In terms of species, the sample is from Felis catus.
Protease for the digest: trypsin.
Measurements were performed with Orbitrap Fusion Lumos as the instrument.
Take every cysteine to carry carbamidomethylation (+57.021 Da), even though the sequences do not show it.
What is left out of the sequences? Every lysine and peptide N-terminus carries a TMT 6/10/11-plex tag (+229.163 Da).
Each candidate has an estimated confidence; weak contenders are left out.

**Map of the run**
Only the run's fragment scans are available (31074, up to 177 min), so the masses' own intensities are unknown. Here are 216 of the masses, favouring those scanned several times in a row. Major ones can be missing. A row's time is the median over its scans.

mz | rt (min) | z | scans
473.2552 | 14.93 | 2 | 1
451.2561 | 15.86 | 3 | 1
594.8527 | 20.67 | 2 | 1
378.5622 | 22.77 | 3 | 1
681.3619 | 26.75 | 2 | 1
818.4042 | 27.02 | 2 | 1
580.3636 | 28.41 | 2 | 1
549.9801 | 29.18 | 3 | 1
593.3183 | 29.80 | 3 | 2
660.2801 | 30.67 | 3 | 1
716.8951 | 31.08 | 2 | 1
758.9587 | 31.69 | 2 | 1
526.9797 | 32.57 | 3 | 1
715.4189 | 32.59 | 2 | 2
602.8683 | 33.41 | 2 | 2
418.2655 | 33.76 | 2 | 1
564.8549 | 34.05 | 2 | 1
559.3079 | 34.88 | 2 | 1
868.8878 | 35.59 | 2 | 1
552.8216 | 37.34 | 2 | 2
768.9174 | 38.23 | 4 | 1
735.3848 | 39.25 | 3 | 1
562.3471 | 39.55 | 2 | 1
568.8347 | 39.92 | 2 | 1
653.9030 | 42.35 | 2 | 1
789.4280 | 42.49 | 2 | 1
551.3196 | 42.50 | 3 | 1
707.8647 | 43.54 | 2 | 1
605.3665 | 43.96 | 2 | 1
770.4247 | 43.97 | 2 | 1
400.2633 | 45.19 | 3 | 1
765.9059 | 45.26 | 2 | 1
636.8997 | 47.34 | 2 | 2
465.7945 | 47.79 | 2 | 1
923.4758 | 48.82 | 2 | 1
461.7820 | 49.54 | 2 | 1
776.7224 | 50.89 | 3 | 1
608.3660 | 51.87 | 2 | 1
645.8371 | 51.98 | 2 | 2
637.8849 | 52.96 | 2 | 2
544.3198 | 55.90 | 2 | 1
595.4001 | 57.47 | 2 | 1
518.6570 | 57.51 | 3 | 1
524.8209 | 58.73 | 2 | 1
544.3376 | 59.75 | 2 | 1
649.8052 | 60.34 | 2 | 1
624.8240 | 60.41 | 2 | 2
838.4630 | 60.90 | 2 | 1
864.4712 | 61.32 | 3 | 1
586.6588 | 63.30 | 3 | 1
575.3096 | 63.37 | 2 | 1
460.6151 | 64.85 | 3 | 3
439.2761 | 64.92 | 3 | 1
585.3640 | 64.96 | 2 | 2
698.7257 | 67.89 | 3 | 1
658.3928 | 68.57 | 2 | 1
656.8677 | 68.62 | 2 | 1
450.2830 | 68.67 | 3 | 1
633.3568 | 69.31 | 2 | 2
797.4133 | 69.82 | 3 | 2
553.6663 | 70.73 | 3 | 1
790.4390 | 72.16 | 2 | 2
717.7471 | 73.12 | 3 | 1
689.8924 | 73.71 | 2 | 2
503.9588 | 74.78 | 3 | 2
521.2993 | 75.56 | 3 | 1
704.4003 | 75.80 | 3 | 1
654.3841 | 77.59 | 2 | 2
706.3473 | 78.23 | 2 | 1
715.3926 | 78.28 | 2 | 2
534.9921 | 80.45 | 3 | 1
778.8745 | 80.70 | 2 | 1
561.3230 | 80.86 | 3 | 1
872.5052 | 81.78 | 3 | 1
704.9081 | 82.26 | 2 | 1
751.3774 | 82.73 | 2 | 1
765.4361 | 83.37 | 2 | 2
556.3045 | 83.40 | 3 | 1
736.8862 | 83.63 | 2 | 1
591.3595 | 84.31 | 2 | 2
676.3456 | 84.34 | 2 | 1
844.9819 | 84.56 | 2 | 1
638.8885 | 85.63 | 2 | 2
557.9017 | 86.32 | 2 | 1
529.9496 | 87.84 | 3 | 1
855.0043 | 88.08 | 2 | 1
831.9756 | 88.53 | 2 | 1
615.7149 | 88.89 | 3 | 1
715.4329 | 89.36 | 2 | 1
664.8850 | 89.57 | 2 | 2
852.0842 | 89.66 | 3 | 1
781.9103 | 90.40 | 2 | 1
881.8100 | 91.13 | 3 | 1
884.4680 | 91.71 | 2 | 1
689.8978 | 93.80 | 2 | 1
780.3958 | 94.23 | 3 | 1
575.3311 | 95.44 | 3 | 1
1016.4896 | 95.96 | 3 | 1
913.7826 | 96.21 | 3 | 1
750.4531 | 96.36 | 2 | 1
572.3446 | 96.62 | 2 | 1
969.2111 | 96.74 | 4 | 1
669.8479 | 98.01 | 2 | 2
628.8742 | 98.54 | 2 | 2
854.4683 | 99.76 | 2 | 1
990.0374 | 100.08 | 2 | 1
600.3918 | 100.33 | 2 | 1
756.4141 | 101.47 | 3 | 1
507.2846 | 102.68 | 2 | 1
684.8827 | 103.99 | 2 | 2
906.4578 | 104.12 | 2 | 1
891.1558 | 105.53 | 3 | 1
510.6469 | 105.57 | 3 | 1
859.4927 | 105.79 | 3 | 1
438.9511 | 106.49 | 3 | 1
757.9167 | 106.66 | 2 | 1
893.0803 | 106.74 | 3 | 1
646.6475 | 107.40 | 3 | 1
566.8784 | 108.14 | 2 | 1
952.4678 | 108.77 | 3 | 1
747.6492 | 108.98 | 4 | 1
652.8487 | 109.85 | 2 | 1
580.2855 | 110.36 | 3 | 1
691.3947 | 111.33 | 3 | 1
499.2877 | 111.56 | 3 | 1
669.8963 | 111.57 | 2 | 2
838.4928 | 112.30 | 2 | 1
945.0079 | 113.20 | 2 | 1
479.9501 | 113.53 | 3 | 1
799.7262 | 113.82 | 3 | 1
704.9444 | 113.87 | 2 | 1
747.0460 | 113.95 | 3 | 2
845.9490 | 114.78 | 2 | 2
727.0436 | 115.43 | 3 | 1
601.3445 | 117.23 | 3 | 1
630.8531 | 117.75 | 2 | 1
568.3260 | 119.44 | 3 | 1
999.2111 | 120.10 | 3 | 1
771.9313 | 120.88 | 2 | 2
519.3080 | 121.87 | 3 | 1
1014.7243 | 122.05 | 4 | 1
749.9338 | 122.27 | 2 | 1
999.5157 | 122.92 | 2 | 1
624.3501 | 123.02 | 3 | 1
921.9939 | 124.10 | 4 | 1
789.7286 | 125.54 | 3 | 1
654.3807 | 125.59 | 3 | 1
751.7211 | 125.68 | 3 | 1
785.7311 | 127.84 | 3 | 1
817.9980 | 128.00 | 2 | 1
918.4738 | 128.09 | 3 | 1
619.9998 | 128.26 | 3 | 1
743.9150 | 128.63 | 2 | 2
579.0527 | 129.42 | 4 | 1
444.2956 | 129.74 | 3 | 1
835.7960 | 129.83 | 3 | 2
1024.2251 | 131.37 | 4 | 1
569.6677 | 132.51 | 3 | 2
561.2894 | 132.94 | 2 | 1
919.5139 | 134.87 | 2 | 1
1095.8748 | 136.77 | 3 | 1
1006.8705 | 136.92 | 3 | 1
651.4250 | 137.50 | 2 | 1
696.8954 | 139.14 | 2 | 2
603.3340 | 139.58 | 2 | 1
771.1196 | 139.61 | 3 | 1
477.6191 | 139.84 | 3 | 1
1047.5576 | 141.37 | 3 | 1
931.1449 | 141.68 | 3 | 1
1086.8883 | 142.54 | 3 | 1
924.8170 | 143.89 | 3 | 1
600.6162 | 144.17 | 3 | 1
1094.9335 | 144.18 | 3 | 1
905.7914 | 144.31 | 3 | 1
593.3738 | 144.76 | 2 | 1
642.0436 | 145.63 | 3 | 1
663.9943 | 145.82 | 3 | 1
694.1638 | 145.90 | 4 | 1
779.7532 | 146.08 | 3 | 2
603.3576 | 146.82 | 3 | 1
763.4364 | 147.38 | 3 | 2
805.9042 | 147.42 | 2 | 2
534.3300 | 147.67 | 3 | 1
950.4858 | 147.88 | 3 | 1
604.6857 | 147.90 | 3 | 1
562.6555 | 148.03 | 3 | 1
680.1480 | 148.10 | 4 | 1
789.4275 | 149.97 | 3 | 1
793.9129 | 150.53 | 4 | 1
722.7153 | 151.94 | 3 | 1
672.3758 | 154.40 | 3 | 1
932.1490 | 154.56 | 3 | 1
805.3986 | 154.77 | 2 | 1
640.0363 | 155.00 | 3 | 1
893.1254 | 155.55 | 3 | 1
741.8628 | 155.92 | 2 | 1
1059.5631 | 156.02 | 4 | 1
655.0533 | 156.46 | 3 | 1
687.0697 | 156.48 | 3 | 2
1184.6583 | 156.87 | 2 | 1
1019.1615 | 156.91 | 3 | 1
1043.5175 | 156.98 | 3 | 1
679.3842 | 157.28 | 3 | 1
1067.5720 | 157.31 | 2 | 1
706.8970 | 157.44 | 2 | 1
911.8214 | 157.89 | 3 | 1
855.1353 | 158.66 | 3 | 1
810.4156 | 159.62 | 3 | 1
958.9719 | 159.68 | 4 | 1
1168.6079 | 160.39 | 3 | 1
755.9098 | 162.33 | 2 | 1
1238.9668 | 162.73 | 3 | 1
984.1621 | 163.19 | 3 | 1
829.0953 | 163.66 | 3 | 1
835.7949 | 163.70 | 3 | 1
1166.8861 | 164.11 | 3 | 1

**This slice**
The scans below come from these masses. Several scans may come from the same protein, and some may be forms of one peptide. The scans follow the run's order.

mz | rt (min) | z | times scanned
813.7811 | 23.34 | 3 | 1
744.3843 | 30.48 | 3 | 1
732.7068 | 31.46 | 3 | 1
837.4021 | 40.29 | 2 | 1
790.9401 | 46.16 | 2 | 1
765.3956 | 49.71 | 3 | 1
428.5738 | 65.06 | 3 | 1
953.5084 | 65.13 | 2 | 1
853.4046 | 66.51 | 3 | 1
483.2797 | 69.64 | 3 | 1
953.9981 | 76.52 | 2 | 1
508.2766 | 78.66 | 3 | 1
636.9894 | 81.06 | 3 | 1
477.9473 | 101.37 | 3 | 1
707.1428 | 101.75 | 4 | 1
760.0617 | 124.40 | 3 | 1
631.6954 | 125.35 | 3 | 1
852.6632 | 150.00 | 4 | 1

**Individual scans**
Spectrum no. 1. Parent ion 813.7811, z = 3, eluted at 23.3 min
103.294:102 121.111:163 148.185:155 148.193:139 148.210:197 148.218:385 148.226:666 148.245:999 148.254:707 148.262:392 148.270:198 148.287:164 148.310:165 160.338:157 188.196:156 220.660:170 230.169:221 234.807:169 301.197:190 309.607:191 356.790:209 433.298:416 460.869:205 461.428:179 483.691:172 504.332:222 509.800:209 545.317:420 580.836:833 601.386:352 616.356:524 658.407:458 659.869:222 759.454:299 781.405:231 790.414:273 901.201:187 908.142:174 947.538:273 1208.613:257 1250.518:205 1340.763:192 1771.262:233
Marked peaks: 230.169 -> tag ion, 301.197 -> y(4)++, 433.298 -> y(2)+, 504.332 -> y(3)+, 509.800 -> b(6)++, 545.317 -> b(7)++, 580.836 -> b(8)++, 601.386 -> y(4)+, 616.356 -> b(9)++, 658.407 -> y(5)+, 659.869 -> b(10)++, 759.454 -> y(6)+, 781.405 -> b(13)-H2O++, 790.414 -> b(13)++, 947.538 -> y(8)+, 1208.613 -> y(11)+
Call: KEGTGSAAASSSSTTGPAGK
Conf.: 0.99
From: Eukaryotic translation initiation factor 3 subunit H (EIF3H, A0ABI7XPJ9)

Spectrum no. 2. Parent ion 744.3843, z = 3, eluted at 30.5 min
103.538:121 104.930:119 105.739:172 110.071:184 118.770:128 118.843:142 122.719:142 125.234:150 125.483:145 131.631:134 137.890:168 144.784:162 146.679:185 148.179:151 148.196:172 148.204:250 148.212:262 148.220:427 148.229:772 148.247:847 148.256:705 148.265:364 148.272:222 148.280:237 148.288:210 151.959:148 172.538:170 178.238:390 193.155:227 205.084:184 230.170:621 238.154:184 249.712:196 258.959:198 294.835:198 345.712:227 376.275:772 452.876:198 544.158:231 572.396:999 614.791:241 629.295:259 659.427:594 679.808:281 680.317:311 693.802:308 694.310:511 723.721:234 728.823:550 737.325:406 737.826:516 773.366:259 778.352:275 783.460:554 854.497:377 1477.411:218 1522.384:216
Marked peaks: 230.170 -> tag ion, 376.275 -> y(1)+, 572.396 -> y(3)+, 629.295 -> b(9)++, 659.427 -> y(4)+, 737.325 -> b(11)++, 737.826 -> b(11)++ M+1, 778.352 -> b(12)-NH3++
Call: RDYTGCSTSESVSPVK
Conf.: 0.90
From: Ig-like domain-containing protein (MPZL1, A0ABI7WGH7)

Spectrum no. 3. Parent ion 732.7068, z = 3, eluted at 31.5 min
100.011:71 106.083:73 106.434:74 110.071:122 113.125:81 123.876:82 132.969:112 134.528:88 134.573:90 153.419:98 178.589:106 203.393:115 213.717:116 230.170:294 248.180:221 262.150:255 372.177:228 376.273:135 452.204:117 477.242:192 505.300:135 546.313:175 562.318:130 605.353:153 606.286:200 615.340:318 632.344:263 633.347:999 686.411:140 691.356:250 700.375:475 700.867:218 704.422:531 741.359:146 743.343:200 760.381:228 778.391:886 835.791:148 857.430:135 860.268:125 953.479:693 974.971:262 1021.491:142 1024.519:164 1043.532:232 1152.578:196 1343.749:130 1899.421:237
Marked peaks: 110.071 -> imm(H), 230.170 -> tag ion, 262.150 -> y(2)+, 372.177 -> y(6)++, 477.242 -> y(8)++, 505.300 -> b(2)+, 562.318 -> b(3)+, 606.286 -> y(5)+, 691.356 -> b(4)+, 743.343 -> y(6)+, 760.381 -> b(5)-H2O+, 778.391 -> b(5)+, 857.430 -> b(6)-H2O+, 953.479 -> y(8)+, 1024.519 -> y(9)+, 1043.532 -> b(8)+, 1152.578 -> y(10)+
Call: FQGESPPAQAPIHSQESR with an M+1 precursor
Conf.: 0.99
From: Aspartic peptidase DDI1-type domain-containing protein (NRIP2, A0ABI7ZAF7)

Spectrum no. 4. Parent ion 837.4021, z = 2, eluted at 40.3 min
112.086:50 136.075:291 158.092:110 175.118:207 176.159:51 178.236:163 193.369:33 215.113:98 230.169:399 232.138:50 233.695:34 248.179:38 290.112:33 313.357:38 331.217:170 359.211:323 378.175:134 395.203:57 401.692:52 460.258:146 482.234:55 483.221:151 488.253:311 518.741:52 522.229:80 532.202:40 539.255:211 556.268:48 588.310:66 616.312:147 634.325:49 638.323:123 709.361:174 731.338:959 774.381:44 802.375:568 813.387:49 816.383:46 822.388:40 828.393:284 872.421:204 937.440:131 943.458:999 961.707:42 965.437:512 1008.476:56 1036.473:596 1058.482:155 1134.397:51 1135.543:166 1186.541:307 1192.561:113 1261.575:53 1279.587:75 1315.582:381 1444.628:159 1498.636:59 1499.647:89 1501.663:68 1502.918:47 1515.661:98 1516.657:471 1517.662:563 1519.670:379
Marked peaks: 112.086 -> imm(R-NH3), 136.075 -> imm(Y), 158.092 -> y(1)-NH3+, 175.118 -> y(1)+, 215.113 -> y(2)-NH3+, 230.169 -> tag ion, 232.138 -> y(2)+, 331.217 -> a(1)+, 359.211 -> b(1)+, 378.175 -> y(3)-NH3+, 395.203 -> y(3)+, 460.258 -> a(2)+, 482.234 -> y(4)+, 488.253 -> b(2)+, 522.229 -> y(5)-NH3+, 539.255 -> y(5)+, 588.310 -> a(3)+, 616.312 -> b(3)+, 638.323 -> y(6)+, 709.361 -> y(7)+, 731.338 -> b(4)+, 774.381 -> a(5)+, 802.375 -> b(5)+, 828.393 -> parent-H2O++, 872.421 -> y(8)+, 937.440 -> a(6)+, 943.458 -> y(9)+, 965.437 -> b(6)+, 1008.476 -> a(7)+, 1036.473 -> b(7)+, 1058.482 -> y(10)+, 1135.543 -> b(8)+, 1186.541 -> y(11)+, 1192.561 -> b(9)+, 1261.575 -> b(10)-H2O+, 1279.587 -> b(10)+, 1315.582 -> y(12)+
Call: EEQDAYAVGSYGR
Conf.: 0.99
From: Acetyl-CoA acetyltransferase, mitochondrial (ACAT1, A0ABI7XE45)

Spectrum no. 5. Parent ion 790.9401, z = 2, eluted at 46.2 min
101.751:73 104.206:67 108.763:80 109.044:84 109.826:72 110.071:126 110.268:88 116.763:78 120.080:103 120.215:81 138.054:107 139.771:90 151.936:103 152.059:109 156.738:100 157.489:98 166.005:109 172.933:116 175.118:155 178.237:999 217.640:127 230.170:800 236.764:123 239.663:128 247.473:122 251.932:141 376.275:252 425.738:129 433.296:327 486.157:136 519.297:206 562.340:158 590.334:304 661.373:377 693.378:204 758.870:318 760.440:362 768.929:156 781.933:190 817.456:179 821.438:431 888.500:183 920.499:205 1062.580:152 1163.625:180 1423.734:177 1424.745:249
Marked peaks: 230.170 -> tag ion, 376.275 -> y(1)+, 433.296 -> y(2)+, 519.297 -> b(3)+, 562.340 -> y(3)+, 590.334 -> b(4)+, 661.373 -> b(5)+, 693.378 -> y(4)+, 760.440 -> b(6)+, 781.933 -> parent-H2O++, 817.456 -> b(7)+, 821.438 -> y(6)+, 888.500 -> b(8)+, 920.499 -> y(7)+, 1062.580 -> y(9)+, 1163.625 -> y(10)+
Call: STTAAVGAMEGK
Conf.: 0.99
From: Testin (TES, A0M8S5)

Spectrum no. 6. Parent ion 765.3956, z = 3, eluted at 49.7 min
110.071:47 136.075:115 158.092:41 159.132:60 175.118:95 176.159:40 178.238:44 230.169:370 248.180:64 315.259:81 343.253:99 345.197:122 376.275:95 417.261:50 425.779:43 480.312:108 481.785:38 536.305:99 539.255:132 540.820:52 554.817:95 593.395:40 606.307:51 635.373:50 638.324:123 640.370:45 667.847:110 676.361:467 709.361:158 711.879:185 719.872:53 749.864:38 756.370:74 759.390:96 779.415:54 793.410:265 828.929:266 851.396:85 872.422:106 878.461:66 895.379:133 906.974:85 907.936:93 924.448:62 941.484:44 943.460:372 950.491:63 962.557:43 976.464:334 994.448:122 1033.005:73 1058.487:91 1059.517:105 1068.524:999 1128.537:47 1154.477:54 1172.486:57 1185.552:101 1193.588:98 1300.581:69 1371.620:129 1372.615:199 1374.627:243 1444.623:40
Compared with scan 4, the neutral mass is about 620.38 Da heavier. The peaks in common include scan 4's y(1)+, y(5)+, y(6)+, y(7)+, y(8)+, y(9)+ and y(10)+.
Marked peaks: 110.071 -> imm(H), 136.075 -> imm(Y), 158.092 -> y(1)-NH3+, 175.118 -> y(1)+, 230.169 -> tag ion, 315.259 -> a(1)+, 343.253 -> b(1)+, 417.261 -> b(5)-NH3++, 425.779 -> b(5)++, 480.312 -> b(2)+, 481.785 -> b(6)-NH3++, 539.255 -> y(5)+, 554.817 -> b(7)++, 593.395 -> b(3)+, 638.324 -> y(6)+, 667.847 -> b(9)-NH3++, 676.361 -> b(9)++, 709.361 -> y(7)+, 711.879 -> b(10)++, 759.390 -> parent-H2O+++, 793.410 -> b(11)++, 828.929 -> b(12)++, 851.396 -> y(15)++, 872.422 -> y(8)+, 878.461 -> b(13)++, 906.974 -> b(14)++, 907.936 -> y(16)++, 941.484 -> b(15)-H2O++, 943.460 -> y(9)+, 950.491 -> b(15)++, 962.557 -> b(6)-NH3+, 976.464 -> y(17)++, 1058.487 -> y(10)+, 1444.623 -> y(13)+
Call: LHITREEQDAYAVGSYGR
Conf.: 0.99
From: Acetyl-CoA acetyltransferase, mitochondrial (ACAT1, A0ABI7XE45)
Likely also present: DGGFCEVCK [z=2] - 376.275 -> y(1)+, 536.305 -> y(2)+, 606.307 -> b(4)+, 635.373 -> y(3)+, 895.379 -> b(6)+, 924.448 -> y(5)+, 994.448 -> b(7)+, 1128.537 -> y(7)+, 1154.477 -> b(8)+, 1185.552 -> y(8)+

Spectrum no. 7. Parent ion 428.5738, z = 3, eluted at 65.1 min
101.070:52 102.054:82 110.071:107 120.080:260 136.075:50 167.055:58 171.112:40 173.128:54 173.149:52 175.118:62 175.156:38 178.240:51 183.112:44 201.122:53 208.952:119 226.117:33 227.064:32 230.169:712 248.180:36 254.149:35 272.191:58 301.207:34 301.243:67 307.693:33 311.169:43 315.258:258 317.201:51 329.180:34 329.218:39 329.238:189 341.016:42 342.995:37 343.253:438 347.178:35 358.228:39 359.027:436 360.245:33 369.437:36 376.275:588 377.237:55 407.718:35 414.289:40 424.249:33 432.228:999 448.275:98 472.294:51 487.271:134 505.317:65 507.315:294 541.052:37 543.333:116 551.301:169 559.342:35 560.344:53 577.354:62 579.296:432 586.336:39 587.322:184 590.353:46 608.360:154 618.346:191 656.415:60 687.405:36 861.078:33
Marked peaks: 120.080 -> imm(F), 230.169 -> tag ion, 317.201 -> b(1)+, 376.275 -> y(1)+, 432.228 -> b(2)+, 507.315 -> y(2)+, 551.301 -> a(3)+, 579.296 -> b(3)+, 590.353 -> y(3)-H2O+, 608.360 -> y(3)+, 687.405 -> y(4)-H2O+
Call: SDFPTMK
Conf.: 0.95
From: Lactoylglutathione lyase (GLO1, A0ABI7ZTD3)

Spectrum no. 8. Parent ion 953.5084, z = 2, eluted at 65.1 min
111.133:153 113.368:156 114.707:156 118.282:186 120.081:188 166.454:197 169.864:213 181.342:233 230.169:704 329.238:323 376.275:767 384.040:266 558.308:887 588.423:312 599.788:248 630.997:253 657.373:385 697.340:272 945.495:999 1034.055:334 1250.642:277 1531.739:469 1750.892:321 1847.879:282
Marked peaks: 230.169 -> tag ion, 329.238 -> b(1)+, 376.275 -> y(1)+, 558.308 -> b(3)+, 588.423 -> y(3)+, 657.373 -> b(4)+
Call: VNDVCSNGQDLVK
Conf.: 0.90
From: Spectrin alpha, non-erythrocytic 1 (SPTAN1, A0ABI8AFX9)

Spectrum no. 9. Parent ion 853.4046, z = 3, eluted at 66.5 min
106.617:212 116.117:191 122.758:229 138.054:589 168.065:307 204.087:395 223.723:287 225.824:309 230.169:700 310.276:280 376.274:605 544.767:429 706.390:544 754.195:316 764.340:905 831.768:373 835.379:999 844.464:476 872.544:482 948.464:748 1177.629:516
Marked peaks: 230.169 -> tag ion, 376.274 -> y(1)+, 706.390 -> y(4)+, 764.340 -> b(5)+, 835.379 -> b(6)+, 948.464 -> b(7)+
Call: SATCDALTGACLNCQENSK
Conf.: 0.90
From: Laminin EGF-like domain-containing protein (MEGF9, A0ABI7XQ87)

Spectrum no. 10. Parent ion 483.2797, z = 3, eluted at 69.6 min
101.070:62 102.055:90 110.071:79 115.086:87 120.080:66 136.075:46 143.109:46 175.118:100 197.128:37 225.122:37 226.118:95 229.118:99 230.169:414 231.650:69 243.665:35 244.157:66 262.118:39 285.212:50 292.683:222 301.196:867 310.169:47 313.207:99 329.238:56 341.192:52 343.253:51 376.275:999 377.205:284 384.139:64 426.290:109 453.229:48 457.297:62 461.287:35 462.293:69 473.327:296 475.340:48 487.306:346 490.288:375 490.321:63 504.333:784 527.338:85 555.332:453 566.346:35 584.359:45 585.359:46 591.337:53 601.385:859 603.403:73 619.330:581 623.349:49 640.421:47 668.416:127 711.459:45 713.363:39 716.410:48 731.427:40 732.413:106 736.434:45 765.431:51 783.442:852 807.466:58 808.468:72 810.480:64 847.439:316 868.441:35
Marked peaks: 101.070 -> imm(Q), 102.055 -> imm(E), 226.118 -> int PQ, 229.118 -> int LD, 230.169 -> tag ion, 244.157 -> y(2)-NH3++, 292.683 -> y(3)-NH3++, 301.196 -> y(3)++, 376.275 -> y(1)+, 377.205 -> b(1)+, 426.290 -> b(2)-CH4SO+, 462.293 -> a(2)+, 487.306 -> y(2)-NH3+, 490.288 -> b(2)+, 504.333 -> y(2)+, 555.332 -> b(3)-CH4SO+, 584.359 -> y(3)-NH3+, 591.337 -> a(3)+, 601.385 -> y(3)+, 619.330 -> b(3)+, 668.416 -> b(4)-CH4SO+, 716.410 -> y(4)+, 732.413 -> b(4)+, 783.442 -> b(5)-CH4SO+, 847.439 -> b(5)+
Call: M(+15.99)LELDPQK
Conf.: 0.99
From: Acetyl-CoA acetyltransferase, mitochondrial (ACAT1, A0ABI7XE45)

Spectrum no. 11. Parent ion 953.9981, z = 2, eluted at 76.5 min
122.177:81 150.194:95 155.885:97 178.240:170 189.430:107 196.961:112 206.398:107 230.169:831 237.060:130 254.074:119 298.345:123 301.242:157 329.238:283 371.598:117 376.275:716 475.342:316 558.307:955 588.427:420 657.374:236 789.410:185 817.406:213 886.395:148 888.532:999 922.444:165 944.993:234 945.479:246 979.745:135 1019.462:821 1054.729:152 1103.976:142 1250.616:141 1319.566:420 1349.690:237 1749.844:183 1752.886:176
Relative to scan 8, the neutral mass is about 0.98 Da heavier. The peaks in common include scan 8's b(1)+, b(3)+, b(4)+, y(1)+ and y(3)+.
Marked peaks: 230.169 -> tag ion, 301.242 -> a(1)+, 329.238 -> b(1)+, 376.275 -> y(1)+, 475.342 -> y(2)+, 558.307 -> b(3)+, 588.427 -> y(3)+, 657.374 -> b(4)+, 789.410 -> a(5)+, 817.406 -> b(5)+, 888.532 -> y(6)+, 944.993 -> parent-H2O++, 945.479 -> parent-NH3++, 1019.462 -> b(7)+, 1250.616 -> y(9)+, 1319.566 -> b(10)+, 1349.690 -> y(10)+
Call: VNDVCSN(+0.98)GQDLVK
Conf.: 0.99
From: Spectrin alpha, non-erythrocytic 1 (SPTAN1, A0ABI8AFX9)

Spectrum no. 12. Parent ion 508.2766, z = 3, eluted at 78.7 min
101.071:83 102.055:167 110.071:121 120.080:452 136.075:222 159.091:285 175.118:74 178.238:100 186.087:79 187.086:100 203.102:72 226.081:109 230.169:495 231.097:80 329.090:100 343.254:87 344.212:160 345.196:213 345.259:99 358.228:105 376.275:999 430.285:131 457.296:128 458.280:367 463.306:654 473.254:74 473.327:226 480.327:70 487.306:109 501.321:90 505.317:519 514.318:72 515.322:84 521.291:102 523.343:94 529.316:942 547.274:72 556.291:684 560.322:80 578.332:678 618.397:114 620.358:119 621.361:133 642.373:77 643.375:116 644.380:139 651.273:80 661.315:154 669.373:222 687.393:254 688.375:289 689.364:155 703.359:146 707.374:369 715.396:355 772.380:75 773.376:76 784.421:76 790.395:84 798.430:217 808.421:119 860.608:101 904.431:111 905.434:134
Marked peaks: 102.055 -> imm(E), 159.091 -> imm(W), 203.102 -> int TE-CO, 230.169 -> tag ion, 231.097 -> int TE, 345.196 -> b(1)+, 376.275 -> y(1)+, 430.285 -> a(2)+, 458.280 -> b(2)+, 463.306 -> y(2)+, 501.321 -> a(3)+, 529.316 -> b(3)+, 560.322 -> y(3)-H2O+, 578.332 -> y(3)+, 689.364 -> y(4)-H2O+, 707.374 -> y(4)+, 715.396 -> b(4)+, 798.430 -> b(5)-H2O+, 808.421 -> y(5)+
Call: DIAWTEDSK
Conf.: 0.99
From: WD repeat domain 1 (WDR1, A0ABI7ZXA9)

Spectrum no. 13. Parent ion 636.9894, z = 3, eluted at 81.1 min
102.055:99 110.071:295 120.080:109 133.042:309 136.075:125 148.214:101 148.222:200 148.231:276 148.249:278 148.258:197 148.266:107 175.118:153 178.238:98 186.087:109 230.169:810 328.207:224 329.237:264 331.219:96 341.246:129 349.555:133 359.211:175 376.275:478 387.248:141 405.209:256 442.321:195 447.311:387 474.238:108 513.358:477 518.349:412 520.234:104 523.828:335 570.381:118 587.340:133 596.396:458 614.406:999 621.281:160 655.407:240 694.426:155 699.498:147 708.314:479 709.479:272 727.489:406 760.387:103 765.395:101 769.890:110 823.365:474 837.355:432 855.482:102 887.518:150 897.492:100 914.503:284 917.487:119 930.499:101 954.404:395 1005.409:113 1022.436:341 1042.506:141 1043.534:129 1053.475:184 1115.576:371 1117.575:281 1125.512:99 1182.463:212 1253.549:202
Marked peaks: 102.055 -> imm(E), 133.042 -> imm(C(cam)), 175.118 -> y(1)+, 230.169 -> tag ion, 329.237 -> b(1)+, 405.209 -> y(3)+, 442.321 -> b(2)+, 513.358 -> b(3)+, 520.234 -> y(4)+, 596.396 -> b(4)-H2O+, 614.406 -> b(4)+, 621.281 -> y(5)+, 699.498 -> a(5)+, 708.314 -> y(6)+, 709.479 -> b(5)-H2O+, 727.489 -> b(5)+, 837.355 -> y(7)+, 887.518 -> b(6)+, 1005.409 -> y(9)-NH3+, 1022.436 -> y(9)+, 1182.463 -> y(10)+
Call: VLATLCGQESTDTER
Conf.: 0.99
From: Mannan binding lectin serine peptidase 2 (MASP2, A0ABI8AL03)

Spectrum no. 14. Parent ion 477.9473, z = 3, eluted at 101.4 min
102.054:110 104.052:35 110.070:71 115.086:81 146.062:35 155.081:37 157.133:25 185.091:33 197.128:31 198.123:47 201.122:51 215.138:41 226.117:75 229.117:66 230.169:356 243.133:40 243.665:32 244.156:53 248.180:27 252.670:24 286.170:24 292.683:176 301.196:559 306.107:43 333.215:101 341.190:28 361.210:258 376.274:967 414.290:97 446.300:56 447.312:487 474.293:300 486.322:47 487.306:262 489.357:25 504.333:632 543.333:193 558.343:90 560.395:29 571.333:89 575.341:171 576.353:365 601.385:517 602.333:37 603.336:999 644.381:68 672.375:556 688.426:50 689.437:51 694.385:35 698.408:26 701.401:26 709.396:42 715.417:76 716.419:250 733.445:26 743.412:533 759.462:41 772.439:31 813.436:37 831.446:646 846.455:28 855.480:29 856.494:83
Relative to scan 10, this peptide measures about 16.00 Da lighter. The peaks in common include scan 10's y(1)+, y(2)+, y(3)+ and y(3)++. Shifted by that mass: scan 10's b(1)+ to 361.210, b(2)+ to 474.293, b(3)+ to 603.336, b(4)+ to 716.419, b(5)+ to 831.446.
Marked peaks: 102.054 -> imm(E), 104.052 -> imm(M), 198.123 -> int PQ-CO, 201.122 -> int LD-CO, 215.138 -> int LE-CO, 226.117 -> int PQ, 229.117 -> int LD, 230.169 -> tag ion, 243.133 -> int LE, 244.156 -> y(2)-NH3++, 252.670 -> y(2)++, 292.683 -> y(3)-NH3++, 301.196 -> y(3)++, 333.215 -> a(1)+, 361.210 -> b(1)+, 376.274 -> y(1)+, 446.300 -> a(2)+, 474.293 -> b(2)+, 486.322 -> y(2)-H2O+, 487.306 -> y(2)-NH3+, 504.333 -> y(2)+, 575.341 -> a(3)+, 601.385 -> y(3)+, 603.336 -> b(3)+, 688.426 -> a(4)+, 698.408 -> b(4)-H2O+, 716.419 -> b(4)+, 813.436 -> b(5)-H2O+, 831.446 -> b(5)+
Call: MLELDPQK
Conf.: 0.99
From: Acetyl-CoA acetyltransferase, mitochondrial (ACAT1, A0ABI7XE45)

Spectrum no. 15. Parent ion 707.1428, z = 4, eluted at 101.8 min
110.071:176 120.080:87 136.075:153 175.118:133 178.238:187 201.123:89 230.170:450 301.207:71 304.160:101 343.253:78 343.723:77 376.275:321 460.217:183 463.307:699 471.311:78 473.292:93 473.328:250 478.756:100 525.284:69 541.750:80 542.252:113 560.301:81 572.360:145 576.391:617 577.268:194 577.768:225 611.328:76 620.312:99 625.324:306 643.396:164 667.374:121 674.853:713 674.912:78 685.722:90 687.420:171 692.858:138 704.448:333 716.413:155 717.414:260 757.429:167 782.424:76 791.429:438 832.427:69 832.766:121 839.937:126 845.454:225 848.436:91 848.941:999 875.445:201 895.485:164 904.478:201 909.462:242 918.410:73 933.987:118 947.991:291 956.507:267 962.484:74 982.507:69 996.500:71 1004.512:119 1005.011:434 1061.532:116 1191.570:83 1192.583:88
Marked peaks: 136.075 -> imm(Y), 201.123 -> int LS, 230.170 -> tag ion, 343.253 -> b(1)+, 343.723 -> y(4)-H2O++, 376.275 -> y(1)+, 463.307 -> y(2)+, 471.311 -> b(2)+, 473.292 -> int KD, 572.360 -> b(3)+, 576.391 -> y(3)+, 643.396 -> b(4)+, 667.374 -> int PTNIQL, 687.420 -> y(4)-NH3+, 704.448 -> y(4)+, 782.424 -> b(10)-H2O++, 791.429 -> b(10)++, 839.937 -> b(11)-H2O++, 845.454 -> b(6)+, 848.941 -> b(11)++, 947.991 -> b(13)++, 996.500 -> b(14)-NH3++, 1005.011 -> b(14)++, 1061.532 -> b(8)+
Call: LQTASDESYKDPTNIQLSK
Conf.: 0.99
From: a variant or close relative of Spectrin alpha, non-erythrocytic 1 (SPTAN1, A0ABI8AFX9)

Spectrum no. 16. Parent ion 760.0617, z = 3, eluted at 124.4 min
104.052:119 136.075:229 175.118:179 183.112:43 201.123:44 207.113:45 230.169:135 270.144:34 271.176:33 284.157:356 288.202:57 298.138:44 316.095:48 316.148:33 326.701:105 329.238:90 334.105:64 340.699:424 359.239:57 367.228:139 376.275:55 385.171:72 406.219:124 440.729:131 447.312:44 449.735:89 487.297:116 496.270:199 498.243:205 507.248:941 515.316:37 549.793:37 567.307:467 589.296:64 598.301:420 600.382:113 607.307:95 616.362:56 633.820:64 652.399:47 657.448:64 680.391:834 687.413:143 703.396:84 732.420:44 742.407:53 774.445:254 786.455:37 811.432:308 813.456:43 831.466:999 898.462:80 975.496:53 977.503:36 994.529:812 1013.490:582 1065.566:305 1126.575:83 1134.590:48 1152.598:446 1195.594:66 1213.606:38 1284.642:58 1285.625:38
Marked peaks: 104.052 -> imm(M), 136.075 -> imm(Y), 175.118 -> y(1)+, 183.112 -> int LS-H2O, 201.123 -> int LS, 230.169 -> tag ion, 271.176 -> y(2)-NH3+, 284.157 -> b(3)++, 288.202 -> y(2)+, 298.138 -> int SDL-H2O, 316.095 -> int MSD-H2O, 316.148 -> int SDL, 334.105 -> int MSD, 340.699 -> b(4)++, 359.239 -> y(3)+, 367.228 -> b(1)+, 406.219 -> b(5)++, 440.729 -> b(6)-H2O++, 449.735 -> b(6)++, 487.297 -> y(4)+, 496.270 -> b(2)+, 498.243 -> b(7)-H2O++, 507.248 -> b(7)++, 567.307 -> b(3)+, 598.301 -> b(9)-H2O++, 600.382 -> y(5)+, 607.307 -> b(9)++, 633.820 -> b(10)-H2O++, 652.399 -> a(4)+, 680.391 -> b(4)+, 687.413 -> y(6)+, 774.445 -> y(7)+, 811.432 -> b(5)+, 813.456 -> y(8)-H2O+, 831.466 -> y(8)+, 898.462 -> b(6)+, 977.503 -> y(9)-NH3+, 994.529 -> y(9)+, 1013.490 -> b(7)+, 1065.566 -> y(10)+, 1126.575 -> b(8)+, 1134.590 -> y(11)-H2O+, 1152.598 -> y(11)+, 1195.594 -> b(9)-H2O+, 1213.606 -> b(9)+, 1284.642 -> b(10)+
Call: HEALMSDLSAYGSSIQALR
Conf.: 0.99
From: Spectrin alpha, non-erythrocytic 1 (SPTAN1, A0ABI8AFX9)

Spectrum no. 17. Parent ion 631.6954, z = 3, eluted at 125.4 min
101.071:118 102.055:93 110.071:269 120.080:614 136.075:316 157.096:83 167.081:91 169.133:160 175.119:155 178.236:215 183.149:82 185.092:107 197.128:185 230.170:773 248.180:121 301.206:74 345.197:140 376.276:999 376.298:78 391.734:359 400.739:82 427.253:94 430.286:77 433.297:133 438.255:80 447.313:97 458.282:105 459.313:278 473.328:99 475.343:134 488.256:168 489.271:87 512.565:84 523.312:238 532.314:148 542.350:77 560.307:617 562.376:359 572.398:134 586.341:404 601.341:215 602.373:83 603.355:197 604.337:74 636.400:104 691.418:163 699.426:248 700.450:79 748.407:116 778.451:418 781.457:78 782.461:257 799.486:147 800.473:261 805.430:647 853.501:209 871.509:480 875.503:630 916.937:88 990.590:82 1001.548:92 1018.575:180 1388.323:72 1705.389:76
Marked peaks: 101.071 -> imm(Q), 102.055 -> imm(E), 120.080 -> imm(F), 157.096 -> int PS-CO, 167.081 -> int PS-H2O, 185.092 -> int PS, 230.170 -> tag ion, 345.197 -> b(1)+, 376.276 -> y(1)+, 430.286 -> a(2)+, 438.255 -> y(6)++, 458.282 -> b(2)+, 475.343 -> y(2)+, 562.376 -> y(3)+, 586.341 -> b(3)+, 691.418 -> y(4)+, 699.426 -> b(4)+, 778.451 -> y(5)+, 782.461 -> b(5)-H2O+, 800.473 -> b(5)+, 853.501 -> b(6)-H2O+, 871.509 -> b(6)+, 875.503 -> y(6)+, 1001.548 -> b(7)-NH3+, 1018.575 -> b(7)+
Call: DIQLTAFPSESVK
Conf.: 0.99
From: Ig-like domain-containing protein (VCAM1, A0ABI7Z2Z2)

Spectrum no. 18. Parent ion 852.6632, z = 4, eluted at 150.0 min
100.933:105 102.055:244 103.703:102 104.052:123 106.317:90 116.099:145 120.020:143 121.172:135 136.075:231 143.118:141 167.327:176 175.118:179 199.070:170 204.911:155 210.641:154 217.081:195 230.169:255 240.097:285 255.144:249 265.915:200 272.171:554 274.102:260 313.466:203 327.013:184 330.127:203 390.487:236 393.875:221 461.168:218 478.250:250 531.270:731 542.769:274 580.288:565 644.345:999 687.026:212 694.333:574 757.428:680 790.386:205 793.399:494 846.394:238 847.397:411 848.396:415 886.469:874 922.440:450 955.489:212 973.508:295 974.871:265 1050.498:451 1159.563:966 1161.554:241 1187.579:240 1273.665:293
Marked peaks: 102.055 -> imm(E), 104.052 -> imm(M), 136.075 -> imm(Y), 175.118 -> y(1)+, 199.070 -> int ES-H2O, 217.081 -> int ES, 230.169 -> tag ion, 255.144 -> y(2)-NH3+, 272.171 -> y(2)+, 274.102 -> int SEG, 330.127 -> int AEE, 461.168 -> int MAEE, 531.270 -> y(5)+, 644.345 -> b(4)+, 694.333 -> y(6)+, 757.428 -> b(5)+, 793.399 -> y(7)+, 848.396 -> parent-NH3++++, 886.469 -> b(6)+, 922.440 -> y(8)+, 955.489 -> b(7)-H2O+, 973.508 -> b(7)+, 1050.498 -> y(9)+, 1159.563 -> b(9)+
Call: VAEDLESEGLMAEEVQAAQQQEVYGAMPR
Conf.: 0.90
From: Spectrin alpha, non-erythrocytic 1 (SPTAN1, A0ABI8AFX9)

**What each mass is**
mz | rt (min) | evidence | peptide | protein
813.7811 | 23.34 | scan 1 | KEGTGSAAASSSSTTGPAGK | EIF3H
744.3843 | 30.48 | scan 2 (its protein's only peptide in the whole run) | RDYTGCSTSESVSPVK | MPZL1 (rests on one peptide)
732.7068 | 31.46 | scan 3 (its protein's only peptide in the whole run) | FQGESPPAQAPIHSQESR with an M+1 precursor | NRIP2 (rests on one peptide)
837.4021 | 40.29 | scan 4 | EEQDAYAVGSYGR | ACAT1
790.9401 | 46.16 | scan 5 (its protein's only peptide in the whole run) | STTAAVGAMEGK | TES (rests on one peptide)
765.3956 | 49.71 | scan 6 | LHITREEQDAYAVGSYGR | ACAT1
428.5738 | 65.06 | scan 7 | SDFPTMK | GLO1
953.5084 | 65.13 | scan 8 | VNDVCSNGQDLVK | SPTAN1
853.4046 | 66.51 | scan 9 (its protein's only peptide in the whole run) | SATCDALTGACLNCQENSK | MEGF9 (rests on one peptide)
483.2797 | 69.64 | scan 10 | M(+15.99)LELDPQK | ACAT1
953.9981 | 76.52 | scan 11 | VNDVCSN(+0.98)GQDLVK | SPTAN1
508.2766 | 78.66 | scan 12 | DIAWTEDSK | WDR1
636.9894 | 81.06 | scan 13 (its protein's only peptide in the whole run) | VLATLCGQESTDTER | MASP2 (rests on one peptide)
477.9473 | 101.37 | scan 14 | MLELDPQK | ACAT1
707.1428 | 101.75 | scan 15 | LQTASDESYKDPTNIQLSK | a variant or close relative of SPTAN1
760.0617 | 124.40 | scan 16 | HEALMSDLSAYGSSIQALR | SPTAN1
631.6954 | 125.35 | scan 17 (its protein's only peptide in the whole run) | DIQLTAFPSESVK | VCAM1 (rests on one peptide)
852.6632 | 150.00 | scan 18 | VAEDLESEGLMAEEVQAAQQQEVYGAMPR | SPTAN1

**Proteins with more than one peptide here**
- Scans 4, 6, 10 and 14: 3 peptides of Acetyl-CoA acetyltransferase, mitochondrial (ACAT1, A0ABI7XE45). These scans cover residues 204-221 and 366-373 of its 427 residues.
- Scans 8, 11, 15, 16 and 18: 4 peptides of Spectrin alpha, non-erythrocytic 1 (SPTAN1, A0ABI8AFX9) or of its close relatives.